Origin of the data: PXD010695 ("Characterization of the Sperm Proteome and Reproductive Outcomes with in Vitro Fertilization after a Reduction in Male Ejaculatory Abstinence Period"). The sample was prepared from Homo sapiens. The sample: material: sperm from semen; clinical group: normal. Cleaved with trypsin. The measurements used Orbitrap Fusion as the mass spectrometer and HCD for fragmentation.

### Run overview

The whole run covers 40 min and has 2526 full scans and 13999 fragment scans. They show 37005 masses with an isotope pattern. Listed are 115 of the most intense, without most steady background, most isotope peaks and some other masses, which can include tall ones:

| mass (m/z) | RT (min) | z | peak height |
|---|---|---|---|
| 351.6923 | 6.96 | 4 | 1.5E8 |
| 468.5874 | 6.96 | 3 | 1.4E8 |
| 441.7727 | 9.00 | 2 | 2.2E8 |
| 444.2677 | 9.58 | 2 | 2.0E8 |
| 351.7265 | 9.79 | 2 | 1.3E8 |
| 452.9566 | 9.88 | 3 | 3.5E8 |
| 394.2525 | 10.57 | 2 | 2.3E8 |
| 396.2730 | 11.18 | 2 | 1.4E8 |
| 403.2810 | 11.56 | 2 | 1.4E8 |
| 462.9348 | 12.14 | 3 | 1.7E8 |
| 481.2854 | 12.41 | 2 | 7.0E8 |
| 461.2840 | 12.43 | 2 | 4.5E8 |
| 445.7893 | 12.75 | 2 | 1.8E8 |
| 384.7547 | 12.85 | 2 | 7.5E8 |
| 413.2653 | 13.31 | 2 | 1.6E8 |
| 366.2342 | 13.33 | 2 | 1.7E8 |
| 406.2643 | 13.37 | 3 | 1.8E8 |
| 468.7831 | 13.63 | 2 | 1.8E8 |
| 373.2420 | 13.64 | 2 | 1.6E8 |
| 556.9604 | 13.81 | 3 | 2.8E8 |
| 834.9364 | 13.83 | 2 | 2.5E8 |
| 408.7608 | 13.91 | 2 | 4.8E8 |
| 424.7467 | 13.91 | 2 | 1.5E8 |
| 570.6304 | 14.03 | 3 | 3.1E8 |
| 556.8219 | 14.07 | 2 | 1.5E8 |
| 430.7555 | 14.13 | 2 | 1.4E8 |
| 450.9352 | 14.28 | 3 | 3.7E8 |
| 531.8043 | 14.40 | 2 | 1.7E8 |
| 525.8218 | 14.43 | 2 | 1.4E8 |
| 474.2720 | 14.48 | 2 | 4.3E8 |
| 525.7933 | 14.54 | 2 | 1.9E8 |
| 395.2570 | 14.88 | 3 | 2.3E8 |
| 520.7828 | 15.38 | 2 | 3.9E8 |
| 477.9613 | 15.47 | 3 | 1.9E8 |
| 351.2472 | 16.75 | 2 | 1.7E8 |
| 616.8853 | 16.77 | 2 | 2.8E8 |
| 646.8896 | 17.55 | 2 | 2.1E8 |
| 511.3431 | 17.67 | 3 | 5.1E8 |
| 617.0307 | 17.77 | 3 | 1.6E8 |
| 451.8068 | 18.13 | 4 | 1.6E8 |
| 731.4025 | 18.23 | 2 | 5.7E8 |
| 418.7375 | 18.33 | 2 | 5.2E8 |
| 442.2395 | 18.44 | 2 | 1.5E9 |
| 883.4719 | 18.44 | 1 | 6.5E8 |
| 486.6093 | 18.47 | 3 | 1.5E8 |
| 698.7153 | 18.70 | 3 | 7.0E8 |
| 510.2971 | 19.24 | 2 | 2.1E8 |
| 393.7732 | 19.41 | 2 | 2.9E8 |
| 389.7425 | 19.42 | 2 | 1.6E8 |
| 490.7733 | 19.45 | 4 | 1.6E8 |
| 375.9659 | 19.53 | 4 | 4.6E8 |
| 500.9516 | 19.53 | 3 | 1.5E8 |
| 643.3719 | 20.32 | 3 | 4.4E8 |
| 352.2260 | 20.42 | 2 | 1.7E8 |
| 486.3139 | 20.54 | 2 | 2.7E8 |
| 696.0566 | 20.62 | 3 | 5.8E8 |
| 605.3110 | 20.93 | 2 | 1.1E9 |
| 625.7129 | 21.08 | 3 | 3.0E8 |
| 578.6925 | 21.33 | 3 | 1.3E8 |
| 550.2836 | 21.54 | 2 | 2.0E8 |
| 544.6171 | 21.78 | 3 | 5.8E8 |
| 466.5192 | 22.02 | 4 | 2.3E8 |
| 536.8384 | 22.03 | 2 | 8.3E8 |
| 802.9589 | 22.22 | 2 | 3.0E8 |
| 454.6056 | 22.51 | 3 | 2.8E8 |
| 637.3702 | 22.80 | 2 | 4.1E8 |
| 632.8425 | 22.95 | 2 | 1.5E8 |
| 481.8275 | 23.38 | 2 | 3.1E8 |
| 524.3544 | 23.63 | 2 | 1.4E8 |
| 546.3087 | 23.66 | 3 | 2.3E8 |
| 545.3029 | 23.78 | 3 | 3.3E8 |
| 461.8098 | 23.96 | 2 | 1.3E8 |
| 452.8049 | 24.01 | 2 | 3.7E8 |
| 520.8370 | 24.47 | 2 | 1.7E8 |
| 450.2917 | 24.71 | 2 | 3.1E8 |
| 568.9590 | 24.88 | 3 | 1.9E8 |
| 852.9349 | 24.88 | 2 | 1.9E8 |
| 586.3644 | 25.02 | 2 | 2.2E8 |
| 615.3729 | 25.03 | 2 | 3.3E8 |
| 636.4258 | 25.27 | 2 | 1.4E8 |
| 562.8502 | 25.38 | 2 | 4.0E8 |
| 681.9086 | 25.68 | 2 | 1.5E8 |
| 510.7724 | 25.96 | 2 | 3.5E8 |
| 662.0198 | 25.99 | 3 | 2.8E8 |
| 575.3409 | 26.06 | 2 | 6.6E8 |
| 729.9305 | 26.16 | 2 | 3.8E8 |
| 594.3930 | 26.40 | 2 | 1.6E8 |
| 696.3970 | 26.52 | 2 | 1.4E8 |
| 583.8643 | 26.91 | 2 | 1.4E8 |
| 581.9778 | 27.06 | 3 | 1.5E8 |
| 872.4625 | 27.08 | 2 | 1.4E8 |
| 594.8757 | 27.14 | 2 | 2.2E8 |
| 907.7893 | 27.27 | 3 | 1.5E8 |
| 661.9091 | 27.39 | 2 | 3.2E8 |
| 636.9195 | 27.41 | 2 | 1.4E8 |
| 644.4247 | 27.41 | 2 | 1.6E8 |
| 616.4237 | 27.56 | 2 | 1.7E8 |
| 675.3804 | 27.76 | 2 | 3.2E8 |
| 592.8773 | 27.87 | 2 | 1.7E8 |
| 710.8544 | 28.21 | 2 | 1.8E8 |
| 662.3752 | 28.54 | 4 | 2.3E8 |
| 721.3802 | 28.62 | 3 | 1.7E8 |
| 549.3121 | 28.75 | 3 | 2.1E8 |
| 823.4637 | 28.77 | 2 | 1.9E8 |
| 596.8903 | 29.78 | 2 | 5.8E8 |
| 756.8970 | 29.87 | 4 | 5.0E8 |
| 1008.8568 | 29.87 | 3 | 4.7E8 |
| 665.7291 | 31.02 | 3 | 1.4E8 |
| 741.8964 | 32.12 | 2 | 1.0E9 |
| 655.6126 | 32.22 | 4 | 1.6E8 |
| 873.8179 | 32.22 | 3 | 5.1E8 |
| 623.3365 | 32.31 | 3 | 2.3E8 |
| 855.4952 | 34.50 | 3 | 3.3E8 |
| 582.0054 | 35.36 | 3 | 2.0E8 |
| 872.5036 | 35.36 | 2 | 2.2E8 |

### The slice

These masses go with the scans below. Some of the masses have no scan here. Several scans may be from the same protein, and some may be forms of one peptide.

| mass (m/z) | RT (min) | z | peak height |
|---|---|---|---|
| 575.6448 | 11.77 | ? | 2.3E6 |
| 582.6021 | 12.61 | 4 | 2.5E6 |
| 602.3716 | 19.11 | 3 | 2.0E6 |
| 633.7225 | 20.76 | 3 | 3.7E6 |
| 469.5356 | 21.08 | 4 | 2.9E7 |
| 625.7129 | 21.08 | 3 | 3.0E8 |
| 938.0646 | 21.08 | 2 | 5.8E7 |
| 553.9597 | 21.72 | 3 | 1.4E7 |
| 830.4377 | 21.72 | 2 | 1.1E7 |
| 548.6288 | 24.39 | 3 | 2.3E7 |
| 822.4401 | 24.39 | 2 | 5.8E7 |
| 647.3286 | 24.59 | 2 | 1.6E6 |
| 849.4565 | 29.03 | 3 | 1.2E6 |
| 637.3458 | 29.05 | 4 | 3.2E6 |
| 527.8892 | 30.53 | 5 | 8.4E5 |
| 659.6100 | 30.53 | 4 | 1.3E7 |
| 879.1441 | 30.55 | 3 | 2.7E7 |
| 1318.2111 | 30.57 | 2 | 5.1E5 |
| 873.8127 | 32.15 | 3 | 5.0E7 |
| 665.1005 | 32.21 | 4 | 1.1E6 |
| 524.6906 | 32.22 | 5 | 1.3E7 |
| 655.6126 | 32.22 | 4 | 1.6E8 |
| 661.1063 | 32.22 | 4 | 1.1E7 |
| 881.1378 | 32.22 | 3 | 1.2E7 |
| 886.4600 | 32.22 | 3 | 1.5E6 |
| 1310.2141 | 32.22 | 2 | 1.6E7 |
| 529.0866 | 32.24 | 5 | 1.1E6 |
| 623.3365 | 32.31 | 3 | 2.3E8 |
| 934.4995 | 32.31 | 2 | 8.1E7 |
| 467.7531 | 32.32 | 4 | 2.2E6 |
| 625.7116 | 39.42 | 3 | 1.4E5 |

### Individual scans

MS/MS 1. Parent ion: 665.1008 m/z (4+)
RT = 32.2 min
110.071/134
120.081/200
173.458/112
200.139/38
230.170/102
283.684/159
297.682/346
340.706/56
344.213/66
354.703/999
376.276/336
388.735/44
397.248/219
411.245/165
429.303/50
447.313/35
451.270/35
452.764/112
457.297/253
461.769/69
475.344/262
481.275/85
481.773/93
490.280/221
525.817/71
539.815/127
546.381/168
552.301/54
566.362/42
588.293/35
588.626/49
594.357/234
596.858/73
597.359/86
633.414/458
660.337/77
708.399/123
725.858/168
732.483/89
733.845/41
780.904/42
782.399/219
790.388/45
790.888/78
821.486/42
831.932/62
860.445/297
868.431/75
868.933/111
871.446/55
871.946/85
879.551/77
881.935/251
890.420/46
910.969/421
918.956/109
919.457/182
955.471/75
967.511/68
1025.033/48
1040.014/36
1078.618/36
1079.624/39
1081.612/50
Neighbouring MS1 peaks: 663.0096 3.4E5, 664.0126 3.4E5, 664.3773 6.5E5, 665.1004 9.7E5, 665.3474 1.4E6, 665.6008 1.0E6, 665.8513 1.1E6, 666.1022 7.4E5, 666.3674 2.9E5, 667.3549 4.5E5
Peaks accounted for: 110.071 (H immonium), 120.081 (F immonium), 230.170 (cleaved tag), 297.682 (b3²⁺), 344.213 (b1), 354.703 (b4²⁺), 376.276 (y1), 411.245 (b5²⁺), 429.303 (a2), 452.764 (b6-H2O²⁺), 457.297 (b2), 461.769 (b6²⁺), 475.344 (y2), 481.275 (b7-H2O²⁺), 481.773 (b7-H2O²⁺ iso1), 490.280 (b7²⁺), 539.815 (b8²⁺), 546.381 (y3), 566.362 (a3), 594.357 (b3), 633.414 (y4), 660.337 (y10²⁺), 708.399 (b4), 732.483 (y5), 821.486 (b5), 879.551 (y6), 1078.618 (b8), 1079.624 (b8 iso1), 1081.612 (y8)
Ranking:
1) (tmt)-NLHNITGVLM(ox)TDSDFVSAVK(tmt), carrying a sodium ion in place of a proton (+21.982 Da) at an undetermined site | 90%
From: A-kinase anchor protein 4 (AKAP4, Q5JQC9)

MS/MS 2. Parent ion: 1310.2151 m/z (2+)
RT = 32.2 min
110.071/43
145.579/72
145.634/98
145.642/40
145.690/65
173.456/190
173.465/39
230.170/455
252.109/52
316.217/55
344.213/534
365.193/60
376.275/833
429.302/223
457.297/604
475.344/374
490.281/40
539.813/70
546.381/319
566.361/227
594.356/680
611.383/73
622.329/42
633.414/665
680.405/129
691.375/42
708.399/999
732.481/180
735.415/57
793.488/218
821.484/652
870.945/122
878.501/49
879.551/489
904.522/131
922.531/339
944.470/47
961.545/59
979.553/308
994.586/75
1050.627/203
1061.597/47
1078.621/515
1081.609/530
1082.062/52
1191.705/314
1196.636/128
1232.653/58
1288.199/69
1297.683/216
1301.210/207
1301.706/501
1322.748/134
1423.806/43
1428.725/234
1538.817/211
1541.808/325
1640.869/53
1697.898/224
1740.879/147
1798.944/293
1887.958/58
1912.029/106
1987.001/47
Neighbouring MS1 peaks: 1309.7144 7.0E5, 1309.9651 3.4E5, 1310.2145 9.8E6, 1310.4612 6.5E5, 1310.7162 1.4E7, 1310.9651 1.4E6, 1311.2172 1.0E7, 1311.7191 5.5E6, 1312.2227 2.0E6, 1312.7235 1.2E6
Relative to scan 1, the neutral mass is about 37.96 Da lighter. The peaks in common include that scan's b8, y1, y2, y3, y4, y5, y6 and y8.
Peaks accounted for: 110.071 (H immonium), 230.170 (cleaved tag), 252.109 (int. HN), 316.217 (a1), 344.213 (b1), 365.193 (int. LHN), 376.275 (y1), 429.302 (a2), 457.297 (b2), 475.344 (y2), 546.381 (y3), 566.361 (a3), 594.356 (b3), 633.414 (y4), 680.405 (a4), 691.375 (b4-NH3), 708.399 (b4), 732.481 (y5), 793.488 (a5), 821.484 (b5), 870.945 (b14²⁺), 879.551 (y6), 904.522 (b6-H2O), 922.531 (b6), 944.470 (b15²⁺), 961.545 (b7-H2O), 979.553 (b7), 1050.627 (a8), 1061.597 (b8-NH3), 1078.621 (b8), 1081.609 (y8), 1082.062 (y18²⁺), 1191.705 (b9), 1196.636 (y9), 1297.683 (y10), 1301.210 (precursor-H2O²⁺), 1301.706 (precursor-NH3²⁺), 1322.748 (b10), 1428.725 (y11), 1538.817 (b12), 1541.808 (y12), 1640.869 (y13), 1697.898 (y14), 1740.879 (b14), 1798.944 (y15), 1887.958 (b15), 1912.029 (y16), 1987.001 (b16)
Ranking:
1) (tmt)-NLHNITGVLMTDSDFVSAVK(tmt) | 99%
From: A-kinase anchor protein 4 (AKAP4, Q5JQC9)

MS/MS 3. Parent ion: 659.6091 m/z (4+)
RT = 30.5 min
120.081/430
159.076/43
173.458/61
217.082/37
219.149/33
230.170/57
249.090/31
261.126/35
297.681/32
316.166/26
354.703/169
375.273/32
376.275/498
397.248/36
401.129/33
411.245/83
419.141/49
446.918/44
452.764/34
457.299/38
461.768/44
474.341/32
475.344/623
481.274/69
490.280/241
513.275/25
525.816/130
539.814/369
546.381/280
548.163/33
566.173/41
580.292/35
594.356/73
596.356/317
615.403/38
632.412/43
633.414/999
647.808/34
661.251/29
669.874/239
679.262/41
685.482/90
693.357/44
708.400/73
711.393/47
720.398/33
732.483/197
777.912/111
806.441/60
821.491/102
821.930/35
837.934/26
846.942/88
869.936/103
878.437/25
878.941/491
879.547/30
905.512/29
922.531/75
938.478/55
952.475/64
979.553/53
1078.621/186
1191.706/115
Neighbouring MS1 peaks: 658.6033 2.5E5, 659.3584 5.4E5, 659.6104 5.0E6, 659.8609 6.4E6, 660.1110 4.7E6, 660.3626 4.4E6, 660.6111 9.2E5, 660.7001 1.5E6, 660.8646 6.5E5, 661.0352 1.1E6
Against scan 2, the neutral mass is about 15.99 Da heavier. Recurring here: scan 2's b8, b9, y1, y2, y3, y4, y5 and y6. Shifted by that mass, divided by the ion's charge: scan 2's b14²⁺ to 878.941, b15²⁺ to 952.475.
Peaks accounted for: 120.081 (F immonium), 159.076 (int. TG), 217.082 (int. TD), 230.170 (cleaved tag), 249.090 (int. M(ox)T), 261.126 (int. LM(ox)), 297.681 (b3²⁺), 354.703 (b4²⁺), 376.275 (y1), 411.245 (b5²⁺), 419.141 (int. TDSD), 452.764 (b6-H2O²⁺), 457.299 (b2), 461.768 (b6²⁺), 475.344 (y2), 481.274 (b7-H2O²⁺), 490.280 (b7²⁺), 539.814 (b8²⁺), 546.381 (y3), 594.356 (b3), 596.356 (b9²⁺), 615.403 (y4-H2O), 633.414 (y4), 669.874 (b10²⁺), 708.400 (b4), 711.393 (b11-H2O²⁺), 720.398 (b11²⁺), 732.483 (y5), 777.912 (b12²⁺), 821.491 (b5), 869.936 (b14-H2O²⁺), 878.941 (b14²⁺), 879.547 (y6), 905.512 (b6-NH3), 922.531 (b6), 952.475 (b15²⁺), 979.553 (b7), 1078.621 (b8), 1191.706 (b9)
Ranking:
1) (tmt)-NLHNITGVLM(ox)TDSDFVSAVK(tmt) | 99%
From: A-kinase anchor protein 4 (AKAP4, Q5JQC9)

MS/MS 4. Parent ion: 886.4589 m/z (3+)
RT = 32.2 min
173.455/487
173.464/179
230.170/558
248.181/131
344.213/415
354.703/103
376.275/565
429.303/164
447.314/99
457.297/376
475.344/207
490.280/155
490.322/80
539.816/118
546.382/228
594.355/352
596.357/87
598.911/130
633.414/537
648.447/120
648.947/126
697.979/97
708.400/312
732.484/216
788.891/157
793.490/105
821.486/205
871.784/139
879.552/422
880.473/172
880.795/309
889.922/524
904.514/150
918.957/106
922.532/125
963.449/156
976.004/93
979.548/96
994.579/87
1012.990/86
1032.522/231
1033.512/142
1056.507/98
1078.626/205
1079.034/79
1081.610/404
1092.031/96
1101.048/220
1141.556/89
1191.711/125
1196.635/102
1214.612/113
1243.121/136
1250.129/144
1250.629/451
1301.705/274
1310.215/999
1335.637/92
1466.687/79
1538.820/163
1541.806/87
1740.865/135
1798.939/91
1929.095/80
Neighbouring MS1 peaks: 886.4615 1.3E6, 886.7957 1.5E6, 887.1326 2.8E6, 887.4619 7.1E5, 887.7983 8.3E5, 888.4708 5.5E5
Peaks accounted for: nothing assigned
Ranking: no reliable match

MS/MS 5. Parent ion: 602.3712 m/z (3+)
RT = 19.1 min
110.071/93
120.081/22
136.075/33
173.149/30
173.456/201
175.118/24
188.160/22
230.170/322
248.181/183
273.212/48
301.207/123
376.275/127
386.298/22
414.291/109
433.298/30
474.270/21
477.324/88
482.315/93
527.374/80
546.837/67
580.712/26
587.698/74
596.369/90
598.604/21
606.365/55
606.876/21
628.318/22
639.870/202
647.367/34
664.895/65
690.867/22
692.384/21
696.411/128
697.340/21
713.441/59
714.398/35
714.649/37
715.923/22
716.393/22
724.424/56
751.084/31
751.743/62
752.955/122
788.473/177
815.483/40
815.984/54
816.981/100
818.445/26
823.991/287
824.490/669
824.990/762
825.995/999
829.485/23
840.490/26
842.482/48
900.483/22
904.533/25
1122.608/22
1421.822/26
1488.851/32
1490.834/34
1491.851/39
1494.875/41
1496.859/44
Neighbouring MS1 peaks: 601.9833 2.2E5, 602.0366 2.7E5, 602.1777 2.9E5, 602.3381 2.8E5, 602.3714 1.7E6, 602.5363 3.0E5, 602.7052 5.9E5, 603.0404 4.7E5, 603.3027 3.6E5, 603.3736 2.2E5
Peaks accounted for: 230.170 (cleaved tag), 273.212 (a1), 301.207 (b1), 376.275 (y1), 386.298 (a2), 414.291 (b2), 477.324 (y2), 482.315 (y4²⁺), 527.374 (b3), 546.837 (y5²⁺), 596.369 (precursor-H2O³⁺), 606.365 (y3), 639.870 (y7²⁺), 664.895 (b8²⁺), 696.411 (y8²⁺), 713.441 (b5), 752.955 (y9²⁺), 842.482 (b6)
Ranking:
1) (tmt)-ALIGEEK(tmt)ETK(tmt) | 99%
From: A-kinase anchor protein 4 (AKAP4, Q5JQC9)

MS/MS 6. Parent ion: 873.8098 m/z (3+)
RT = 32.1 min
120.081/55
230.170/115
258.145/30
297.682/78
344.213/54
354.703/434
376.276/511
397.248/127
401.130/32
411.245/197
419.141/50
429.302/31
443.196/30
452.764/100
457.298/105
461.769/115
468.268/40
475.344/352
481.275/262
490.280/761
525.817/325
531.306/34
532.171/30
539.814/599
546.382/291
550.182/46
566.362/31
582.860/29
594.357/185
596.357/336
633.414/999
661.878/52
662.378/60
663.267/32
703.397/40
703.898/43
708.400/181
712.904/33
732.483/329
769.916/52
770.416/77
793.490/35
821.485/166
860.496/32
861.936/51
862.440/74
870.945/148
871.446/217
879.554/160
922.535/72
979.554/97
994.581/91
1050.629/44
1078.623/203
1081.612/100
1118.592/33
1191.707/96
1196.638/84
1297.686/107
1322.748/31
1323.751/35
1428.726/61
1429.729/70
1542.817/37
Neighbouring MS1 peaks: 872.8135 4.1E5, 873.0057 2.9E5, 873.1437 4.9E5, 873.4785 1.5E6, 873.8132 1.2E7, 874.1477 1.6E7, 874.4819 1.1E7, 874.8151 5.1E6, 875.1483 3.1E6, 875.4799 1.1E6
Same neutral mass as scan 2, in a different charge state and at about the same time. Shared peaks include scan 2's y3, y4, y5, y6, y8, y9, y10 and y11.
Peaks accounted for: 120.081 (F immonium), 230.170 (cleaved tag), 258.145 (int. TGV), 297.682 (b3²⁺), 344.213 (b1), 354.703 (b4²⁺), 376.276 (y1), 411.245 (b5²⁺), 419.141 (int. TDSD), 429.302 (a2), 452.764 (b6-H2O²⁺), 457.298 (b2), 461.769 (b6²⁺), 475.344 (y2), 481.275 (b7-H2O²⁺), 490.280 (b7²⁺), 531.306 (b8-NH3²⁺), 539.814 (b8²⁺), 546.382 (y3), 566.362 (a3), 594.357 (b3), 596.357 (b9²⁺), 633.414 (y4), 661.878 (b10²⁺), 662.378 (b10²⁺ iso1), 703.397 (b11-H2O²⁺), 703.898 (b11-H2O²⁺ iso1), 708.400 (b4), 732.483 (y5), 769.916 (b12²⁺), 770.416 (b12²⁺ iso1), 793.490 (a5), 821.485 (b5), 861.936 (b14-H2O²⁺), 862.440 (b14-H2O²⁺ iso1), 870.945 (b14²⁺), 871.446 (b14²⁺ iso1), 879.554 (y6), 922.535 (b6), 979.554 (b7), 994.581 (y7), 1050.629 (a8), 1078.623 (b8), 1081.612 (y8), 1191.707 (b9), 1196.638 (y9), 1297.686 (y10), 1322.748 (b10), 1323.751 (b10 iso1), 1428.726 (y11), 1429.729 (y11 iso1)
Ranking:
1) (tmt)-NLHNITGVLMTDSDFVSAVK(tmt) | 99%
From: A-kinase anchor protein 4 (AKAP4, Q5JQC9)

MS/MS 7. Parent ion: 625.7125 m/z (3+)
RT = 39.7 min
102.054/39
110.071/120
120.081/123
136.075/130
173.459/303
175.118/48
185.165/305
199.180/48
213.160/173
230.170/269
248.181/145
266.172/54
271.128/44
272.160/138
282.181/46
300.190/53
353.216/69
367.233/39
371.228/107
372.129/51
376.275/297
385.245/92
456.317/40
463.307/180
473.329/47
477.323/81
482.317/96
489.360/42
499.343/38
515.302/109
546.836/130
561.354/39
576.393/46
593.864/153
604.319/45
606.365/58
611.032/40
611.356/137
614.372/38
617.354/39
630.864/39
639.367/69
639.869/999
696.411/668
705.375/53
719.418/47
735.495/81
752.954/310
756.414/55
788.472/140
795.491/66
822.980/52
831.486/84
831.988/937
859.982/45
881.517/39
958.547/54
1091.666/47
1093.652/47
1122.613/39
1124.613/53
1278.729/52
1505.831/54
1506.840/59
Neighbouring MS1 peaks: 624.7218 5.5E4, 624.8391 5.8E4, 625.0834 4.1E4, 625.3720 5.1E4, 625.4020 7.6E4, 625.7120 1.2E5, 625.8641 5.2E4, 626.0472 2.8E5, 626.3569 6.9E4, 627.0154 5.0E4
Compared with scan 5, the neutral mass is about 70.02 Da heavier. The peaks in common include scan 5's y1, y2, y3, y4²⁺, y5²⁺, y7²⁺, y8²⁺ and y9²⁺. Moved by the same mass: that scan's b1 to 371.228 (b4 here).
Peaks accounted for: 102.054 (E immonium), 185.165 (a2), 213.160 (b2), 230.170 (cleaved tag), 272.160 (int. SAL), 282.181 (b3-H2O), 300.190 (b3), 353.216 (b4-H2O), 371.228 (b4), 376.275 (y1), 385.245 (int. SALI), 477.323 (y2), 482.317 (y4²⁺), 546.836 (y5²⁺), 606.365 (y3), 611.356 (y6²⁺), 630.864 (y7-H2O²⁺), 639.869 (y7²⁺), 696.411 (y8²⁺), 752.954 (y9²⁺), 788.472 (y10²⁺), 822.980 (y11-H2O²⁺), 831.988 (y11²⁺), 881.517 (y12²⁺), 1278.729 (y7)
Ranking:
1) LVSALIGEEK(tmt)ETK(tmt) | 99%
From: A-kinase anchor protein 4 (AKAP4, Q5JQC9)

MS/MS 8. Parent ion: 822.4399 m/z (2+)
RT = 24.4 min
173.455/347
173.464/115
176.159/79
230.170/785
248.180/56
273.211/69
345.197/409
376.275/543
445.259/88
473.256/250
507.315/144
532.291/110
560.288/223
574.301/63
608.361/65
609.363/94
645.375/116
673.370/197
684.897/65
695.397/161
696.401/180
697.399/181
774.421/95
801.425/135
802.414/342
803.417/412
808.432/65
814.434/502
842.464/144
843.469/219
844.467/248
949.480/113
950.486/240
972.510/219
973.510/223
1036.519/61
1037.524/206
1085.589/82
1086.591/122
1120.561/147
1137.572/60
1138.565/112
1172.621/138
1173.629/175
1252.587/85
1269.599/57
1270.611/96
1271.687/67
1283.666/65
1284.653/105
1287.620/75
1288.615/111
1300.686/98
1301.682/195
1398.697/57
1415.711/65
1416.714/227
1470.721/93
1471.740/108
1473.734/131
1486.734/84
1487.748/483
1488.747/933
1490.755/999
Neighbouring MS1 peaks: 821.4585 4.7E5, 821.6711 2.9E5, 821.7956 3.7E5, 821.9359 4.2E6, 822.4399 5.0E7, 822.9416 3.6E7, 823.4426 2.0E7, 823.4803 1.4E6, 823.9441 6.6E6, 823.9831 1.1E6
Peaks accounted for: 230.170 (cleaved tag), 345.197 (b1), 376.275 (y1), 445.259 (a2), 473.256 (b2), 507.315 (y2), 532.291 (a3), 560.288 (b3), 608.361 (y3), 645.375 (a4), 673.370 (b4), 695.397 (y4), 774.421 (a5), 802.414 (b5), 842.464 (y5), 949.480 (b6), 1036.519 (b7), 1137.572 (b8)
Ranking:
1) (tmt)-N(deam)QSLEFSTMK(tmt) | 99%
From: A-kinase anchor protein 4 (AKAP4, Q5JQC9)

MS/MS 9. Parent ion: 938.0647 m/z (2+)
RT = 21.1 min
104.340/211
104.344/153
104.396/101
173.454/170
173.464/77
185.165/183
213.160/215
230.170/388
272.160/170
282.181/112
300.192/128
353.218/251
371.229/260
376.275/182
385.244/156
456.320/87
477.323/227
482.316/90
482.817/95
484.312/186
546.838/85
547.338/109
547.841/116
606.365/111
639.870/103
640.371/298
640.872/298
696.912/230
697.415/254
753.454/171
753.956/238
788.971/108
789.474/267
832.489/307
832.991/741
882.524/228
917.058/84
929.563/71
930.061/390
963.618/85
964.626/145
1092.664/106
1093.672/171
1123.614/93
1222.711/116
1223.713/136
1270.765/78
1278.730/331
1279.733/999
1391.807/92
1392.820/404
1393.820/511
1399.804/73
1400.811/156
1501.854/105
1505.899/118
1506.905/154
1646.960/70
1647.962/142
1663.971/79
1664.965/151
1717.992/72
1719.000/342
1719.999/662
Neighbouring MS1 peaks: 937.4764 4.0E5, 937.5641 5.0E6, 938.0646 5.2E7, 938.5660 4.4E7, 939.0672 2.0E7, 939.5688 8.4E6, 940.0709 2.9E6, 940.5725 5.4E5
Same neutral mass as scan 7, in a different charge state, but 19 min earlier. The peaks in common include that scan's b2, b3, b4, y1, y2, y3, y7 and y7²⁺.
Peaks accounted for: 185.165 (a2), 213.160 (b2), 230.170 (cleaved tag), 272.160 (int. SAL), 282.181 (b3-H2O), 300.192 (b3), 353.218 (b4-H2O), 371.229 (b4), 376.275 (y1), 385.244 (int. SALI), 456.320 (a5), 477.323 (y2), 484.312 (b5), 606.365 (y3), 639.870 (y7²⁺), 963.618 (y4), 1092.664 (y5), 1278.730 (y7), 1391.807 (y8)
Ranking:
1) LVSALIGEEK(tmt)ETK(tmt) | 99%
From: A-kinase anchor protein 4 (AKAP4, Q5JQC9)

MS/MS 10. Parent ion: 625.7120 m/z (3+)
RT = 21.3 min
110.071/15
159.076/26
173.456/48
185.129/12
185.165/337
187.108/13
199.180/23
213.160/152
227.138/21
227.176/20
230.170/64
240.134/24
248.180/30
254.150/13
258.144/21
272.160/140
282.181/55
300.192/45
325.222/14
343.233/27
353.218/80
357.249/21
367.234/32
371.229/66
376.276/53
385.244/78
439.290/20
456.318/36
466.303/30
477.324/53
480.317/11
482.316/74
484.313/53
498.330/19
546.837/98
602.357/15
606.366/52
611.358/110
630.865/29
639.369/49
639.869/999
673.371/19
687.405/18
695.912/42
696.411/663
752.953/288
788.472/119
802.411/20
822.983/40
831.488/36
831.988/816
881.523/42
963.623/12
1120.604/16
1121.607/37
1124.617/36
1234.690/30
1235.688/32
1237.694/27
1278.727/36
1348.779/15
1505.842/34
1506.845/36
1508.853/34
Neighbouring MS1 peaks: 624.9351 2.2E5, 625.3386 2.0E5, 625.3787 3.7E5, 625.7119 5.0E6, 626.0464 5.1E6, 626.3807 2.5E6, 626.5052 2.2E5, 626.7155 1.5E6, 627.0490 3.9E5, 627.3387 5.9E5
Same neutral mass as scan 9, in a different charge state and at about the same time. Recurring here: scan 9's b4, b5, y1, y2, y3, y4, y7 and y7²⁺.
Peaks accounted for: 159.076 (int. SA), 185.129 (int. AL), 185.165 (a2), 187.108 (int. VS), 199.180 (int. LI-CO), 213.160 (b2), 227.176 (int. LI), 230.170 (cleaved tag), 240.134 (int. VSA-H2O), 254.150 (int. SAL-H2O), 258.144 (int. VSA), 272.160 (int. SAL), 282.181 (b3-H2O), 300.192 (b3), 343.233 (a4), 353.218 (b4-H2O), 371.229 (b4), 376.276 (y1), 385.244 (int. SALI), 456.318 (a5), 466.303 (b5-H2O), 477.324 (y2), 482.316 (y4²⁺), 484.313 (b5), 546.837 (y5²⁺), 602.357 (y6-H2O²⁺), 606.366 (y3), 611.358 (y6²⁺), 630.865 (y7-H2O²⁺), 639.869 (y7²⁺), 673.371 (int. GEEK(tmt)), 687.405 (y8-H2O²⁺), 696.411 (y8²⁺), 752.953 (y9²⁺), 788.472 (y10²⁺), 822.983 (y11-H2O²⁺), 831.988 (y11²⁺), 881.523 (y12²⁺), 963.623 (y4), 1278.727 (y7)
Ranking:
1) LVSALIGEEK(tmt)ETK(tmt) | 99%
From: A-kinase anchor protein 4 (AKAP4, Q5JQC9)

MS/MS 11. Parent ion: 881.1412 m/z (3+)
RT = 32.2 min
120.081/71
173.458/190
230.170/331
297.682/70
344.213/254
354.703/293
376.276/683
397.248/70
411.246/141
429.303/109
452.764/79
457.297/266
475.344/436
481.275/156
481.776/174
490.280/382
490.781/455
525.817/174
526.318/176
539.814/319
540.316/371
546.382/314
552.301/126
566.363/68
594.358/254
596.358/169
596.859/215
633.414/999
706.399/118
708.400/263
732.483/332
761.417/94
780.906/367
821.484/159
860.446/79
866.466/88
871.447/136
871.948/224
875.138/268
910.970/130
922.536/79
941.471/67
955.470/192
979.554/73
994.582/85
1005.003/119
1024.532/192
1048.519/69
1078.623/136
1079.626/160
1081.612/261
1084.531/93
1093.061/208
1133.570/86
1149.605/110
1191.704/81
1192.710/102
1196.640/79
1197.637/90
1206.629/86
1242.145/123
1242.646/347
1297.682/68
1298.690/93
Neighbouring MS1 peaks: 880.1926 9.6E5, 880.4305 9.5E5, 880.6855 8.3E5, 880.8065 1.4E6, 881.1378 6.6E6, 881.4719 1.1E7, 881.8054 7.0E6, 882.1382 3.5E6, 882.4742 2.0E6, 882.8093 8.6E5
Peaks accounted for: nothing assigned
Ranking: no reliable match

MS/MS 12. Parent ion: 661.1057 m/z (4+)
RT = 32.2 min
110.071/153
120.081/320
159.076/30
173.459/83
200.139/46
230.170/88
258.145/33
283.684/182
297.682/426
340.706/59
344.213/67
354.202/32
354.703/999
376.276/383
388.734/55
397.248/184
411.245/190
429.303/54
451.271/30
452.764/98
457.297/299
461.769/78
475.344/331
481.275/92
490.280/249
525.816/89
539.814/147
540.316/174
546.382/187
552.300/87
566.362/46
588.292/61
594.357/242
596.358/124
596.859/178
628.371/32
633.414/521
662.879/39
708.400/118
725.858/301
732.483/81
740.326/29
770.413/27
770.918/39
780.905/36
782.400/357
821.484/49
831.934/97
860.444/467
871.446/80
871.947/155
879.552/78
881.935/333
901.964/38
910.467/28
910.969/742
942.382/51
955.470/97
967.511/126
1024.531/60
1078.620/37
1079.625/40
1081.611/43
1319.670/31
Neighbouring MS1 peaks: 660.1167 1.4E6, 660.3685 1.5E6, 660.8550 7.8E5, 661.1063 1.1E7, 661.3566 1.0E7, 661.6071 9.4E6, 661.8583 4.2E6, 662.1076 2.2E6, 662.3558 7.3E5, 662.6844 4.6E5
Compared with scan 1, this peptide measures about 15.98 Da lighter. Shared peaks include that scan's b8²⁺, y1, y2, y3, y4, y5, y6 and y8.
Peaks accounted for: 110.071 (H immonium), 120.081 (F immonium), 159.076 (int. TG), 230.170 (cleaved tag), 258.145 (int. TGV), 297.682 (b3²⁺), 344.213 (b1), 354.703 (b4²⁺), 376.276 (y1), 411.245 (b5²⁺), 429.303 (a2), 452.764 (b6-H2O²⁺), 457.297 (b2), 461.769 (b6²⁺), 475.344 (y2), 481.275 (b7-H2O²⁺), 490.280 (b7²⁺), 539.814 (b8²⁺), 540.316 (b8²⁺ iso1), 546.382 (y3), 566.362 (a3), 594.357 (b3), 596.358 (b9²⁺), 596.859 (b9²⁺ iso1), 633.414 (y4), 708.400 (b4), 725.858 (y11²⁺), 732.483 (y5), 780.905 (b12²⁺), 782.400 (y12²⁺), 821.484 (b5), 831.934 (y13²⁺), 860.444 (y14²⁺), 879.552 (y6), 881.935 (b14²⁺), 901.964 (y15-H2O²⁺), 910.969 (y15²⁺), 955.470 (b15²⁺), 967.511 (y16²⁺), 1024.531 (y17²⁺), 1078.620 (b8), 1079.625 (b8 iso1), 1081.611 (y8), 1319.670 (y10)
Ranking:
1) (tmt)-NLHNITGVLMTDSDFVSAVK(tmt) plus a sodium ion in place of a proton (+21.982 Da), site not determined | 90%
From: A-kinase anchor protein 4 (AKAP4, Q5JQC9)

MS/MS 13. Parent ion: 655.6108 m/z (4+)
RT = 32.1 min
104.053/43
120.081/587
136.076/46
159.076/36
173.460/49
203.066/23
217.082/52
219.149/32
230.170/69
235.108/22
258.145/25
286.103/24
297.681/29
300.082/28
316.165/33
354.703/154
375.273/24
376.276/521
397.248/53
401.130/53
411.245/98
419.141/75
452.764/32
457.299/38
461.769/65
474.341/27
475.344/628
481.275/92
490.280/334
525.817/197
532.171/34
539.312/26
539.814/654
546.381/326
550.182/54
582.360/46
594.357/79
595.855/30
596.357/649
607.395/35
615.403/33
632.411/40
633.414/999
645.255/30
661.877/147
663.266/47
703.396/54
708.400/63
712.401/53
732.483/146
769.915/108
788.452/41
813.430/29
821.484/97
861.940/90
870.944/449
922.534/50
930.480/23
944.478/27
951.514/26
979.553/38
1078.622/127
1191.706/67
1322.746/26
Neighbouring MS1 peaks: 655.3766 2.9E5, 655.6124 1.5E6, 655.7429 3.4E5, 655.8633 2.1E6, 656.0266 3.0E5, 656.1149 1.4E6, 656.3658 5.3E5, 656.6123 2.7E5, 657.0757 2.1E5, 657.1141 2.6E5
Same neutral mass as scan 2, at another charge and at about the same time. Recurring here: that scan's b10, b14²⁺, b15²⁺, y1, y2, y3, y4 and y5.
Peaks accounted for: 104.053 (M immonium), 120.081 (F immonium), 159.076 (int. TG), 203.066 (int. DS), 217.082 (int. TD), 230.170 (cleaved tag), 258.145 (int. TGV), 297.681 (b3²⁺), 354.703 (b4²⁺), 376.276 (y1), 411.245 (b5²⁺), 419.141 (int. TDSD), 452.764 (b6-H2O²⁺), 457.299 (b2), 461.769 (b6²⁺), 475.344 (y2), 481.275 (b7-H2O²⁺), 490.280 (b7²⁺), 539.814 (b8²⁺), 546.381 (y3), 594.357 (b3), 596.357 (b9²⁺), 615.403 (y4-H2O), 633.414 (y4), 661.877 (b10²⁺), 703.396 (b11-H2O²⁺), 708.400 (b4), 712.401 (b11²⁺), 732.483 (y5), 769.915 (b12²⁺), 813.430 (b13²⁺), 821.484 (b5), 861.940 (b14-H2O²⁺), 870.944 (b14²⁺), 922.534 (b6), 944.478 (b15²⁺), 979.553 (b7), 1078.622 (b8), 1191.706 (b9), 1322.746 (b10)
Ranking:
1) (tmt)-NLHNITGVLMTDSDFVSAVK(tmt) | 99%
From: A-kinase anchor protein 4 (AKAP4, Q5JQC9)

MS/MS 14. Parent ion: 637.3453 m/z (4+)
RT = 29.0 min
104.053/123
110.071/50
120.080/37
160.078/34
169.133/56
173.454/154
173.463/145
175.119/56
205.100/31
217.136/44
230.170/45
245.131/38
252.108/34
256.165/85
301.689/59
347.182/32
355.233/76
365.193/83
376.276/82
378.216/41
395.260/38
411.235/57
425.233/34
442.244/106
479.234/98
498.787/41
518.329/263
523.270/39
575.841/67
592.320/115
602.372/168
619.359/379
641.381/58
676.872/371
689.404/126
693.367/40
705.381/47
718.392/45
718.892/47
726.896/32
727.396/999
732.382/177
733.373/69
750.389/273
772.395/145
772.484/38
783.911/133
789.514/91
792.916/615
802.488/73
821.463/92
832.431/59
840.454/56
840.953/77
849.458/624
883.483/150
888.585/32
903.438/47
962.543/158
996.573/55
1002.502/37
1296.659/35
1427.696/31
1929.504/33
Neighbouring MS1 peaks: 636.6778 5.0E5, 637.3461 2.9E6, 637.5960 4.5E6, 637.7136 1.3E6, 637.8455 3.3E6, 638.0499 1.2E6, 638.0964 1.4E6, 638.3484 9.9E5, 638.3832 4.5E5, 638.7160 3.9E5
Peaks accounted for: 104.053 (M immonium), 110.071 (H immonium), 120.080 (F immonium), 175.119 (y1), 217.136 (int. LM-CO), 230.170 (cleaved tag), 245.131 (int. LM), 252.108 (int. HN), 365.193 (b3), 395.260 (y5²⁺), 425.233 (b8²⁺), 479.234 (b4), 518.329 (y7²⁺), 575.841 (y8²⁺), 592.320 (b5), 619.359 (y9²⁺), 676.872 (y10²⁺), 693.367 (b6), 718.392 (y11-H2O²⁺), 718.892 (y11-H2O²⁺ iso1), 727.396 (y11²⁺), 732.382 (b7-H2O), 750.389 (b7), 772.484 (y5-NH3), 783.911 (y12-H2O²⁺), 789.514 (y5), 792.916 (y12²⁺), 821.463 (a8), 832.431 (b8-NH3), 840.454 (y13-H2O²⁺), 840.953 (y13-NH3²⁺), 849.458 (b8), 888.585 (y6), 962.543 (b9)
Ranking:
1) NLHNITGVLMTDSDFVSAVK(tmt)R | 99%
From: A-kinase anchor protein 4 (AKAP4, Q5JQC9)

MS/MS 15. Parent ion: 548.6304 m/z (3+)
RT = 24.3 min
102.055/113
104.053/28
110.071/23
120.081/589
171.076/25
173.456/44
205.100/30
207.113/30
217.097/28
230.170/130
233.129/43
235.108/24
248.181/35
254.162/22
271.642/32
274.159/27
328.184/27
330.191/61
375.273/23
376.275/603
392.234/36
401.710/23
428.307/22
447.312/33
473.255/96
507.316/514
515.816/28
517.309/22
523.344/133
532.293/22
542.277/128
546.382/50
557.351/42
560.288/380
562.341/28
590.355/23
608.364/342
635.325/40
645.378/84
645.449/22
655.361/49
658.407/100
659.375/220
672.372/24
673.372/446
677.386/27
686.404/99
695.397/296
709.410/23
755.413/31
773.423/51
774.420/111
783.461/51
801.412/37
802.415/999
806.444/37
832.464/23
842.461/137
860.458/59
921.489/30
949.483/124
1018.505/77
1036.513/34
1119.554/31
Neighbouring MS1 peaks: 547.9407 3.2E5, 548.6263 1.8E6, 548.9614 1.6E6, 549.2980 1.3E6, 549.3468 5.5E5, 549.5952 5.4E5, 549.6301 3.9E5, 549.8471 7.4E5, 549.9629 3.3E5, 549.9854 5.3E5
Same neutral mass as scan 8, in a different charge state and at about the same time. The peaks in common include scan 8's b5, b6, b7, y1, y2, y3, y4 and y5.
Peaks accounted for: 102.055 (E immonium), 104.053 (M immonium), 120.081 (F immonium), 207.113 (int. FS-CO), 217.097 (int. FS-H2O), 230.170 (cleaved tag), 235.108 (int. FS), 254.162 (y2²⁺), 376.275 (y1), 473.255 (b2), 507.316 (y2), 532.293 (a3), 542.277 (b3-H2O), 560.288 (b3), 590.355 (y3-H2O), 608.364 (y3), 645.378 (a4), 655.361 (b4-H2O), 673.372 (b4), 677.386 (y4-H2O), 695.397 (y4), 774.420 (a5), 802.415 (b5), 842.461 (y5), 921.489 (a6), 949.483 (b6), 1018.505 (b7-H2O), 1036.513 (b7), 1119.554 (b8-H2O)
Ranking:
1) (tmt)-N(deam)QSLEFSTMK(tmt) | 90%
2) (tmt)-NQ(deam)SLEFSTMK(tmt) | 5%
Positional isomers that this scan does not fully resolve.
From: A-kinase anchor protein 4 (AKAP4, Q5JQC9)

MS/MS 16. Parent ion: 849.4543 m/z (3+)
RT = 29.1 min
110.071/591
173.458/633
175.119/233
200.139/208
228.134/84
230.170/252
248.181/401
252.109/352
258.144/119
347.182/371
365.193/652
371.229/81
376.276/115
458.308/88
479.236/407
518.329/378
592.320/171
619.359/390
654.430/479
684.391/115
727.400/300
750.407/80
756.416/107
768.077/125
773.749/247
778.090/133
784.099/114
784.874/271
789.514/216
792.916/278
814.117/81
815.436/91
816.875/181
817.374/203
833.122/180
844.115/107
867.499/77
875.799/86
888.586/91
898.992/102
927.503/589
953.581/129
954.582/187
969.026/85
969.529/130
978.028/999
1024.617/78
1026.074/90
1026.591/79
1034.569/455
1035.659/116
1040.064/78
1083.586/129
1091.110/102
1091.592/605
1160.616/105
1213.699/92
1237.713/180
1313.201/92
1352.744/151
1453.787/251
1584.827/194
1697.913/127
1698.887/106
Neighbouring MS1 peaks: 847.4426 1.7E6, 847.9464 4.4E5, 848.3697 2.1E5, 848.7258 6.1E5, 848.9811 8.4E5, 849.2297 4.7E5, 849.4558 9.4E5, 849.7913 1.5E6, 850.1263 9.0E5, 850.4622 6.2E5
Same neutral mass as scan 14, at another charge and at about the same time. Recurring here: scan 14's b5, y1, y5, y6, y7²⁺, y9²⁺, y11²⁺ and y12²⁺.
Peaks accounted for: 110.071 (H immonium), 175.119 (y1), 200.139 (a2), 228.134 (b2), 230.170 (cleaved tag), 252.109 (int. HN), 258.144 (int. TGV), 365.193 (b3), 371.229 (int. ITGV), 479.236 (b4), 518.329 (y7²⁺), 592.320 (b5), 619.359 (y9²⁺), 727.400 (y11²⁺), 773.749 (y19³⁺), 789.514 (y5), 792.916 (y12²⁺), 888.586 (y6), 898.992 (y14²⁺), 927.503 (y15²⁺), 969.026 (y16-H2O²⁺), 969.529 (y16-H2O²⁺ iso1), 978.028 (y16²⁺), 1034.569 (y17²⁺), 1035.659 (y7), 1091.592 (y18²⁺), 1237.713 (y9), 1352.744 (y10), 1453.787 (y11), 1584.827 (y12), 1697.913 (y13)
Ranking:
1) NLHNITGVLMTDSDFVSAVK(tmt)R | 99%
From: A-kinase anchor protein 4 (AKAP4, Q5JQC9)

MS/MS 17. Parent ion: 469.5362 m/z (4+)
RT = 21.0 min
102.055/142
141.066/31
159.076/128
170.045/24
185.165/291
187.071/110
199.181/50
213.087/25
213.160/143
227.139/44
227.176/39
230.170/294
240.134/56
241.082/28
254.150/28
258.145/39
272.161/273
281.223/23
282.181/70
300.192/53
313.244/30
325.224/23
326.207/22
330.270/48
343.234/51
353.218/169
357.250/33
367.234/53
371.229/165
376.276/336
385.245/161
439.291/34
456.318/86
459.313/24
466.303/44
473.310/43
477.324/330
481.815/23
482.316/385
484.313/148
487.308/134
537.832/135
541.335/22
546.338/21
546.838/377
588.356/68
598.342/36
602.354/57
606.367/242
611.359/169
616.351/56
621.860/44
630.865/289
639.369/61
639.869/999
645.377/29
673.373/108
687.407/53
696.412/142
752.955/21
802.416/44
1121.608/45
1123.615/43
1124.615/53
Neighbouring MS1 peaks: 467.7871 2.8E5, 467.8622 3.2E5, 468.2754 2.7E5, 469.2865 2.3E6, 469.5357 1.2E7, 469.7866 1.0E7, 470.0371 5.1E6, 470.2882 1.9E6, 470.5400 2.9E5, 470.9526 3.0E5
Same neutral mass as scan 7, at another charge, but 19 min earlier. Shared peaks include that scan's y2, y3, y4²⁺, y5²⁺, y6²⁺, y7²⁺, y8²⁺ and y9²⁺.
Peaks accounted for: 102.055 (E immonium), 141.066 (int. SA-H2O), 159.076 (int. SA), 185.165 (a2), 187.071 (int. GE), 199.181 (int. LI-CO), 213.160 (b2), 227.176 (int. LI), 230.170 (cleaved tag), 240.134 (int. VSA-H2O), 254.150 (int. SAL-H2O), 258.145 (int. VSA), 272.161 (int. SAL), 282.181 (b3-H2O), 300.192 (b3), 343.234 (a4), 353.218 (b4-H2O), 371.229 (b4), 376.276 (y1), 385.245 (int. SALI), 456.318 (a5), 459.313 (y2-H2O), 466.303 (b5-H2O), 473.310 (y4-H2O²⁺), 477.324 (y2), 482.316 (y4²⁺), 484.313 (b5), 487.308 (int. EK(tmt)), 537.832 (y5-H2O²⁺), 546.838 (y5²⁺), 588.356 (y3-H2O), 598.342 (int. EEK(tmt)-H2O), 602.354 (y6-H2O²⁺), 606.367 (y3), 611.359 (y6²⁺), 616.351 (int. EEK(tmt)), 630.865 (y7-H2O²⁺), 639.869 (y7²⁺), 673.373 (int. GEEK(tmt)), 687.407 (y8-H2O²⁺), 696.412 (y8²⁺), 752.955 (y9²⁺)
Ranking:
1) LVSALIGEEK(tmt)ETK(tmt) | 99%
From: A-kinase anchor protein 4 (AKAP4, Q5JQC9)

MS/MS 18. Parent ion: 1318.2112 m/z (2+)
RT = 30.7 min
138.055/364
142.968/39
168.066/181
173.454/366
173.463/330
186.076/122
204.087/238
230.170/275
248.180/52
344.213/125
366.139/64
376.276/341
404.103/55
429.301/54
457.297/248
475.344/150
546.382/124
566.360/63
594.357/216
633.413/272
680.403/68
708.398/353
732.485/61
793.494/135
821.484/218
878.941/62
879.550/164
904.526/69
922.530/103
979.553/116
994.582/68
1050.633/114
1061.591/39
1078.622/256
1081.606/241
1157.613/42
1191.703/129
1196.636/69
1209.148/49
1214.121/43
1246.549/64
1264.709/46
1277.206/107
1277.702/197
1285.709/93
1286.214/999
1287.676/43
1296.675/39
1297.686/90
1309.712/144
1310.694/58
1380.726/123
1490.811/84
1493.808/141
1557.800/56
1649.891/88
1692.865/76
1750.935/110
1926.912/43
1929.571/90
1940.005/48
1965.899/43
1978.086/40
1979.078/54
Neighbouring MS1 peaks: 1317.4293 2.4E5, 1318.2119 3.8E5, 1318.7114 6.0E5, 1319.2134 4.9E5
Same neutral mass as scan 3, in a different charge state and at about the same time. Shared peaks include scan 3's b9, b14²⁺, y1, y2, y3, y4, y5 and y6.
Peaks accounted for: 230.170 (cleaved tag), 344.213 (b1), 376.276 (y1), 429.301 (a2), 457.297 (b2), 475.344 (y2), 546.382 (y3), 566.360 (a3), 594.357 (b3), 633.413 (y4), 680.403 (a4), 708.398 (b4), 732.485 (y5), 793.494 (a5), 821.484 (b5), 878.941 (b14²⁺), 879.550 (y6), 904.526 (b6-H2O), 922.530 (b6), 979.553 (b7), 994.582 (y7), 1061.591 (b8-NH3), 1078.622 (b8), 1081.606 (y8), 1191.703 (b9), 1196.636 (y9), 1286.214 (precursor-CH4SO²⁺), 1297.686 (y10), 1380.726 (y11-CH4SO), 1490.811 (b12-CH4SO), 1493.808 (y12-CH4SO), 1557.800 (y12), 1649.891 (y14-CH4SO), 1692.865 (b14-CH4SO), 1750.935 (y15-CH4SO)
Ranking:
1) (tmt)-NLHNITGVLM(ox)TDSDFVSAVK(tmt) | 99%
From: A-kinase anchor protein 4 (AKAP4, Q5JQC9)

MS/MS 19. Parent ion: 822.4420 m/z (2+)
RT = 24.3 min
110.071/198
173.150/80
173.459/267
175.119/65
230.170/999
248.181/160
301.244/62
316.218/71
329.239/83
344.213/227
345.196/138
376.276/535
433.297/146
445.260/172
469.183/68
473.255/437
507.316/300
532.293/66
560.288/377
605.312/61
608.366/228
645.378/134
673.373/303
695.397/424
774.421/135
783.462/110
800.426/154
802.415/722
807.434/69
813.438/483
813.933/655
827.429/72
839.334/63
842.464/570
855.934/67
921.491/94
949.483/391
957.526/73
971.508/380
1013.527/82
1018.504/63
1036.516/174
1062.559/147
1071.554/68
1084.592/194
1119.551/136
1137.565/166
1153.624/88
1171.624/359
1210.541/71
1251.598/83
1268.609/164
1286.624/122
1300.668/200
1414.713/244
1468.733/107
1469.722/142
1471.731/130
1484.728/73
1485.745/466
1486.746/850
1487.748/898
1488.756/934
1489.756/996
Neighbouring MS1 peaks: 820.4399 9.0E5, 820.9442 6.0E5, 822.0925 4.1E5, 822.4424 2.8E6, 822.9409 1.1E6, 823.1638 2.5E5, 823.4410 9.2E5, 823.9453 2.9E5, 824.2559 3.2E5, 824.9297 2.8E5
The same neutral mass as scan 15, in a different charge state and at about the same time. A modification may sit on another residue here, which would move the fragments between the two sites. Recurring here: that scan's b5, b6, b7, y1, y2, y3, y4 and y5.
Peaks accounted for: 230.170 (cleaved tag), 316.218 (a1), 344.213 (b1), 376.276 (y1), 445.260 (a2), 473.255 (b2), 507.316 (y2), 532.293 (a3), 560.288 (b3), 608.366 (y3), 645.378 (a4), 673.373 (b4), 695.397 (y4), 774.421 (a5), 802.415 (b5), 813.438 (precursor-H2O²⁺), 813.933 (precursor-NH3²⁺), 842.464 (y5), 921.491 (a6), 949.483 (b6), 971.508 (y6), 1018.504 (b7-H2O), 1036.516 (b7), 1084.592 (y7), 1119.551 (b8-H2O), 1137.565 (b8), 1153.624 (y8-H2O), 1171.624 (y8), 1268.609 (b9), 1300.668 (y9)
Ranking:
1) (tmt)-NQ(deam)SLEFSTMK(tmt) | 55%
2) (tmt)-N(deam)QSLEFSTMK(tmt) | 45%
Positional isomers that this scan does not fully resolve.
From: A-kinase anchor protein 4 (AKAP4, Q5JQC9)

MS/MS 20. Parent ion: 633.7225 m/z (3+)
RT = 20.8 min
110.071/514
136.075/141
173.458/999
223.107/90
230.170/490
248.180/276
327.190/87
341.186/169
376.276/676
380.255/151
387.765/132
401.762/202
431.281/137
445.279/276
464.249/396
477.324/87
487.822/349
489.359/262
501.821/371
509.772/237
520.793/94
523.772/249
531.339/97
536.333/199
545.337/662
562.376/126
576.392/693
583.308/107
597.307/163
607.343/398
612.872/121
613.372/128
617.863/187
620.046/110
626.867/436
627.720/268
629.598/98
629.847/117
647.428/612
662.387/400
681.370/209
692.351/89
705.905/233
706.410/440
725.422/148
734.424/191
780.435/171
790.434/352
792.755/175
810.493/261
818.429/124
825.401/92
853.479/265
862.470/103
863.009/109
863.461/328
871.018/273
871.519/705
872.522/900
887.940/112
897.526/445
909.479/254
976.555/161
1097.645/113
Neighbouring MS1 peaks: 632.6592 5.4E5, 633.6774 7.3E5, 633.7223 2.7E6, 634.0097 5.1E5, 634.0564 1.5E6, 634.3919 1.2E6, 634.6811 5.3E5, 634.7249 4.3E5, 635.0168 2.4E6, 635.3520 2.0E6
Peaks accounted for: 136.075 (Y immonium), 230.170 (cleaved tag), 376.276 (y1), 401.762 (b3²⁺), 445.279 (b4²⁺), 489.359 (y2), 501.821 (b5²⁺), 536.333 (b6-H2O²⁺), 545.337 (b6²⁺), 576.392 (y3), 617.863 (b7-H2O²⁺), 626.867 (b7²⁺), 627.720 (precursor-H2O³⁺), 647.428 (y4), 662.387 (b8²⁺), 705.905 (b9²⁺), 810.493 (y5), 872.522 (b4-NH3), 897.526 (y6), 1097.645 (y8)
Ranking:
1) (tmt)-K(tmt)SQSLSYASLK(tmt) | 99%
From: A-kinase anchor protein 4 (AKAP4, Q5JQC9)

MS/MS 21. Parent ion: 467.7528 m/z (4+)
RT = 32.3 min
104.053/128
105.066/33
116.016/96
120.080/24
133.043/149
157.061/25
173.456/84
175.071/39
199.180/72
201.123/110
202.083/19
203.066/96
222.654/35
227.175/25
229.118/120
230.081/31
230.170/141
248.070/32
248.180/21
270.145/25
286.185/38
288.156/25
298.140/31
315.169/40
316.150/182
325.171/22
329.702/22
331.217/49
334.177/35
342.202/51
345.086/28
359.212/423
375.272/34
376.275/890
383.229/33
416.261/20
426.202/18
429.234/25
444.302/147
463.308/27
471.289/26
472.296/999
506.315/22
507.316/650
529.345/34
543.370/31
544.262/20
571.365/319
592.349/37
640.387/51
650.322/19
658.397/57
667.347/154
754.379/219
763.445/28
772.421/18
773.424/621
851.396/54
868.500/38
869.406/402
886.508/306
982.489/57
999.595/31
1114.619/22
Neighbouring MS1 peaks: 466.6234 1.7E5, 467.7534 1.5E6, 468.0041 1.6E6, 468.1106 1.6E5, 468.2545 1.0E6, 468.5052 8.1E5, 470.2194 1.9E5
Peaks accounted for: 104.053 (M immonium), 133.043 (C(cam) immonium), 175.071 (int. SD-CO), 199.180 (int. LI-CO), 201.123 (int. DL-CO), 203.066 (int. SD), 227.175 (int. LI), 229.118 (int. DL), 230.170 (cleaved tag), 248.070 (int. SC(cam)), 298.140 (int. SDL-H2O), 316.150 (int. SDL), 331.217 (a1), 334.177 (y3²⁺), 342.202 (int. DLI), 359.212 (b1), 376.275 (y1), 426.202 (y5-H2O²⁺), 429.234 (int. SDLI), 444.302 (a2), 472.296 (b2), 507.316 (y2), 543.370 (a3), 571.365 (b3), 640.387 (b4-H2O), 650.322 (y3-NH3), 658.397 (b4), 667.347 (y3), 754.379 (y4), 773.424 (b5), 851.396 (y5-H2O), 868.500 (b6-H2O), 869.406 (y5), 886.508 (b6), 982.489 (y6), 999.595 (b7), 1114.619 (b8)
Ranking:
1) (tmt)-EIVSDLIDSC(cam)MK(tmt) | 99%
From: A-kinase anchor protein 4 (AKAP4, Q5JQC9)

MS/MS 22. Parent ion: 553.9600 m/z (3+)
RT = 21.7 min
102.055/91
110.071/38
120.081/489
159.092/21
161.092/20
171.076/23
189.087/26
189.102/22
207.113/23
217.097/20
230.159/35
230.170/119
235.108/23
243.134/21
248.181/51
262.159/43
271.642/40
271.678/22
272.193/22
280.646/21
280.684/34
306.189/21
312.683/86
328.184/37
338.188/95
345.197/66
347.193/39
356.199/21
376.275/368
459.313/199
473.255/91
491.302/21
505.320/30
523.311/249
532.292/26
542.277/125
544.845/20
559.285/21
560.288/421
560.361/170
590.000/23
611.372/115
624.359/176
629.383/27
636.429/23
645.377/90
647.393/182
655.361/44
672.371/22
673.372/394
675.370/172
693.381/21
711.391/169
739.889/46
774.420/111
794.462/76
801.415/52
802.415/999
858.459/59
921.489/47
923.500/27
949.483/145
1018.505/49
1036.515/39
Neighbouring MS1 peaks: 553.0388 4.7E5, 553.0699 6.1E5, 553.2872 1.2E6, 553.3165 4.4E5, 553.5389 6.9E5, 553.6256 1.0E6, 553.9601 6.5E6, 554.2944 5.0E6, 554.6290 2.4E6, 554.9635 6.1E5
Against scan 15, this peptide measures about 15.99 Da heavier. Shared peaks include that scan's b2, b3, b4, b5, b6, b7 and y1. Shifted by that mass, divided by the ion's charge: that scan's y2 to 523.311, y2²⁺ to 262.159, y3 to 624.359, y4 to 711.391, y5 to 858.459.
Peaks accounted for: 102.055 (E immonium), 120.081 (F immonium), 161.092 (int. ST-CO), 171.076 (int. ST-H2O), 189.087 (int. ST), 207.113 (int. FS-CO), 217.097 (int. FS-H2O), 230.159 (y2-CH4SO²⁺), 230.170 (cleaved tag), 235.108 (int. FS), 243.134 (int. LE), 262.159 (y2²⁺), 280.684 (y3-CH4SO²⁺), 312.683 (y3²⁺), 345.197 (b1), 347.193 (y4-H2O²⁺), 356.199 (y4²⁺), 376.275 (y1), 459.313 (y2-CH4SO), 473.255 (b2), 523.311 (y2), 532.292 (a3), 542.277 (b3-H2O), 560.288 (b3), 560.361 (y3-CH4SO), 624.359 (y3), 645.377 (a4), 647.393 (y4-CH4SO), 655.361 (b4-H2O), 673.372 (b4), 693.381 (y4-H2O), 711.391 (y4), 774.420 (a5), 794.462 (y5-CH4SO), 802.415 (b5), 858.459 (y5), 921.489 (a6), 923.500 (y6-CH4SO), 949.483 (b6), 1018.505 (b7-H2O), 1036.515 (b7)
Ranking:
1) (tmt)-N(deam)QSLEFSTM(ox)K(tmt) | 99%
From: A-kinase anchor protein 4 (AKAP4, Q5JQC9)

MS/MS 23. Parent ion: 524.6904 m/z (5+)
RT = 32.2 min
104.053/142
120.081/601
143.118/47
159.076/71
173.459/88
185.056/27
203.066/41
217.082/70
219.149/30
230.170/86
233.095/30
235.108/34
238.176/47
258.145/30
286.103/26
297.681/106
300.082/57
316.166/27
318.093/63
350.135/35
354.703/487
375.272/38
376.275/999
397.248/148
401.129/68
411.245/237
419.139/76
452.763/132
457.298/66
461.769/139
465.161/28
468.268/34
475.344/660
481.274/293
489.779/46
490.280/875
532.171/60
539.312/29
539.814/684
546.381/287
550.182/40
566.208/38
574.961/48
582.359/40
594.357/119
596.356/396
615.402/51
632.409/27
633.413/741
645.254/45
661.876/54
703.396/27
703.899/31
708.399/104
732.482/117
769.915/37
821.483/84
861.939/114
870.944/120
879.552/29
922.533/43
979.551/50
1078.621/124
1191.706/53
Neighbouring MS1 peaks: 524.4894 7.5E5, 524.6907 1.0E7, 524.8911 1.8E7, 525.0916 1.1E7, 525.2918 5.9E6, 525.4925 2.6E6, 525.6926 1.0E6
Same neutral mass as scan 2, in a different charge state and at about the same time. Shared peaks include scan 2's b9, b14²⁺, y1, y2, y3, y4, y5 and y6.
Peaks accounted for: 104.053 (M immonium), 120.081 (F immonium), 159.076 (int. TG), 185.056 (int. DS-H2O), 203.066 (int. DS), 217.082 (int. TD), 230.170 (cleaved tag), 233.095 (int. MT), 238.176 (y2²⁺), 258.145 (int. TGV), 297.681 (b3²⁺), 300.082 (int. DSD-H2O), 318.093 (int. DSD), 350.135 (int. SDF), 354.703 (b4²⁺), 376.275 (y1), 411.245 (b5²⁺), 419.139 (int. TDSD), 452.763 (b6-H2O²⁺), 457.298 (b2), 461.769 (b6²⁺), 465.161 (int. DSDF), 475.344 (y2), 481.274 (b7-H2O²⁺), 490.280 (b7²⁺), 539.814 (b8²⁺), 546.381 (y3), 594.357 (b3), 596.356 (b9²⁺), 615.402 (y4-H2O), 633.413 (y4), 661.876 (b10²⁺), 703.396 (b11-H2O²⁺), 703.899 (b11-H2O²⁺ iso1), 708.399 (b4), 732.482 (y5), 769.915 (b12²⁺), 821.483 (b5), 861.939 (b14-H2O²⁺), 870.944 (b14²⁺), 879.552 (y6), 922.533 (b6), 979.551 (b7), 1078.621 (b8), 1191.706 (b9)
Ranking:
1) (tmt)-NLHNITGVLMTDSDFVSAVK(tmt) | 99%
From: A-kinase anchor protein 4 (AKAP4, Q5JQC9)

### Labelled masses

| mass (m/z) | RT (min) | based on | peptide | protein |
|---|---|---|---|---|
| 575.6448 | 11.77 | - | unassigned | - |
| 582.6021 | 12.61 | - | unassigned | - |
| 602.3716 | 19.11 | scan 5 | (tmt)-ALIGEEK(tmt)ETK(tmt) | AKAP4 |
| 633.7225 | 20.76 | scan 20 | (tmt)-K(tmt)SQSLSYASLK(tmt) | AKAP4 |
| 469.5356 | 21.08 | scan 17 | LVSALIGEEK(tmt)ETK(tmt) | AKAP4 |
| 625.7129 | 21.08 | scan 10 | LVSALIGEEK(tmt)ETK(tmt) | AKAP4 |
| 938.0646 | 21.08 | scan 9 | LVSALIGEEK(tmt)ETK(tmt) | AKAP4 |
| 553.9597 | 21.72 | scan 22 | (tmt)-N(deam)QSLEFSTM(ox)K(tmt) | AKAP4 |
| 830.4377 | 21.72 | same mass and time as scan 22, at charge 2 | (tmt)-N(deam)QSLEFSTM(ox)K(tmt) | AKAP4 |
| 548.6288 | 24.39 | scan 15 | (tmt)-N(deam)QSLEFSTMK(tmt) (site uncertain) | AKAP4 |
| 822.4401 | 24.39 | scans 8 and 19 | (tmt)-N(deam)QSLEFSTMK(tmt) | AKAP4 |
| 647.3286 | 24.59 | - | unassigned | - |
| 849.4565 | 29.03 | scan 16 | NLHNITGVLMTDSDFVSAVK(tmt)R | AKAP4 |
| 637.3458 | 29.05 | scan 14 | NLHNITGVLMTDSDFVSAVK(tmt)R | AKAP4 |
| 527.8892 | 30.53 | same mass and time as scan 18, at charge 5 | (tmt)-NLHNITGVLM(ox)TDSDFVSAVK(tmt) | AKAP4 |
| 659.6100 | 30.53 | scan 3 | (tmt)-NLHNITGVLM(ox)TDSDFVSAVK(tmt) | AKAP4 |
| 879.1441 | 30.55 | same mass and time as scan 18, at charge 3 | (tmt)-NLHNITGVLM(ox)TDSDFVSAVK(tmt) | AKAP4 |
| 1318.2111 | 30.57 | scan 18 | (tmt)-NLHNITGVLM(ox)TDSDFVSAVK(tmt) | AKAP4 |
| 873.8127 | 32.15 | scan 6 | (tmt)-NLHNITGVLMTDSDFVSAVK(tmt) | AKAP4 |
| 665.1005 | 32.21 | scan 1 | (tmt)-NLHNITGVLM(ox)TDSDFVSAVK(tmt), carrying a sodium ion in place of a proton (+21.982 Da) at an undetermined site | AKAP4 |
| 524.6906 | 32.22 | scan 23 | (tmt)-NLHNITGVLMTDSDFVSAVK(tmt) | AKAP4 |
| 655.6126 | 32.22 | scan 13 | (tmt)-NLHNITGVLMTDSDFVSAVK(tmt) | AKAP4 |
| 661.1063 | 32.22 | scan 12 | (tmt)-NLHNITGVLMTDSDFVSAVK(tmt) with a sodium ion in place of a proton (+21.982 Da); the site is not settled | AKAP4 |
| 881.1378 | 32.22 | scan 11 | unassigned | - |
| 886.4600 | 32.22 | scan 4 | unassigned | - |
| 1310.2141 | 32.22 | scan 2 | (tmt)-NLHNITGVLMTDSDFVSAVK(tmt) | AKAP4 |
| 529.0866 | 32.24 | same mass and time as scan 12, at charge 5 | (tmt)-NLHNITGVLMTDSDFVSAVK(tmt) + a sodium ion in place of a proton (+21.982 Da) (site open) | AKAP4 |
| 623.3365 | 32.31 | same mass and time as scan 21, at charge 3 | (tmt)-EIVSDLIDSC(cam)MK(tmt) | AKAP4 |
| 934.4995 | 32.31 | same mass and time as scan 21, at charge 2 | (tmt)-EIVSDLIDSC(cam)MK(tmt) | AKAP4 |
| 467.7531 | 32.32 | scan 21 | (tmt)-EIVSDLIDSC(cam)MK(tmt) | AKAP4 |
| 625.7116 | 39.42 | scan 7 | LVSALIGEEK(tmt)ETK(tmt) | AKAP4 |

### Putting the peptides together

- Scans 1, 2, 3, 5, 6, 7, 8, 9, 10, 12, 13, 14, 15, 16, 17, 18, 19, 20, 21, 22 and 23: 7 peptides of A-kinase anchor protein 4 (AKAP4, Q5JQC9). These scans cover residues 377-409, 430-452 and 462-471 of its 854 residues.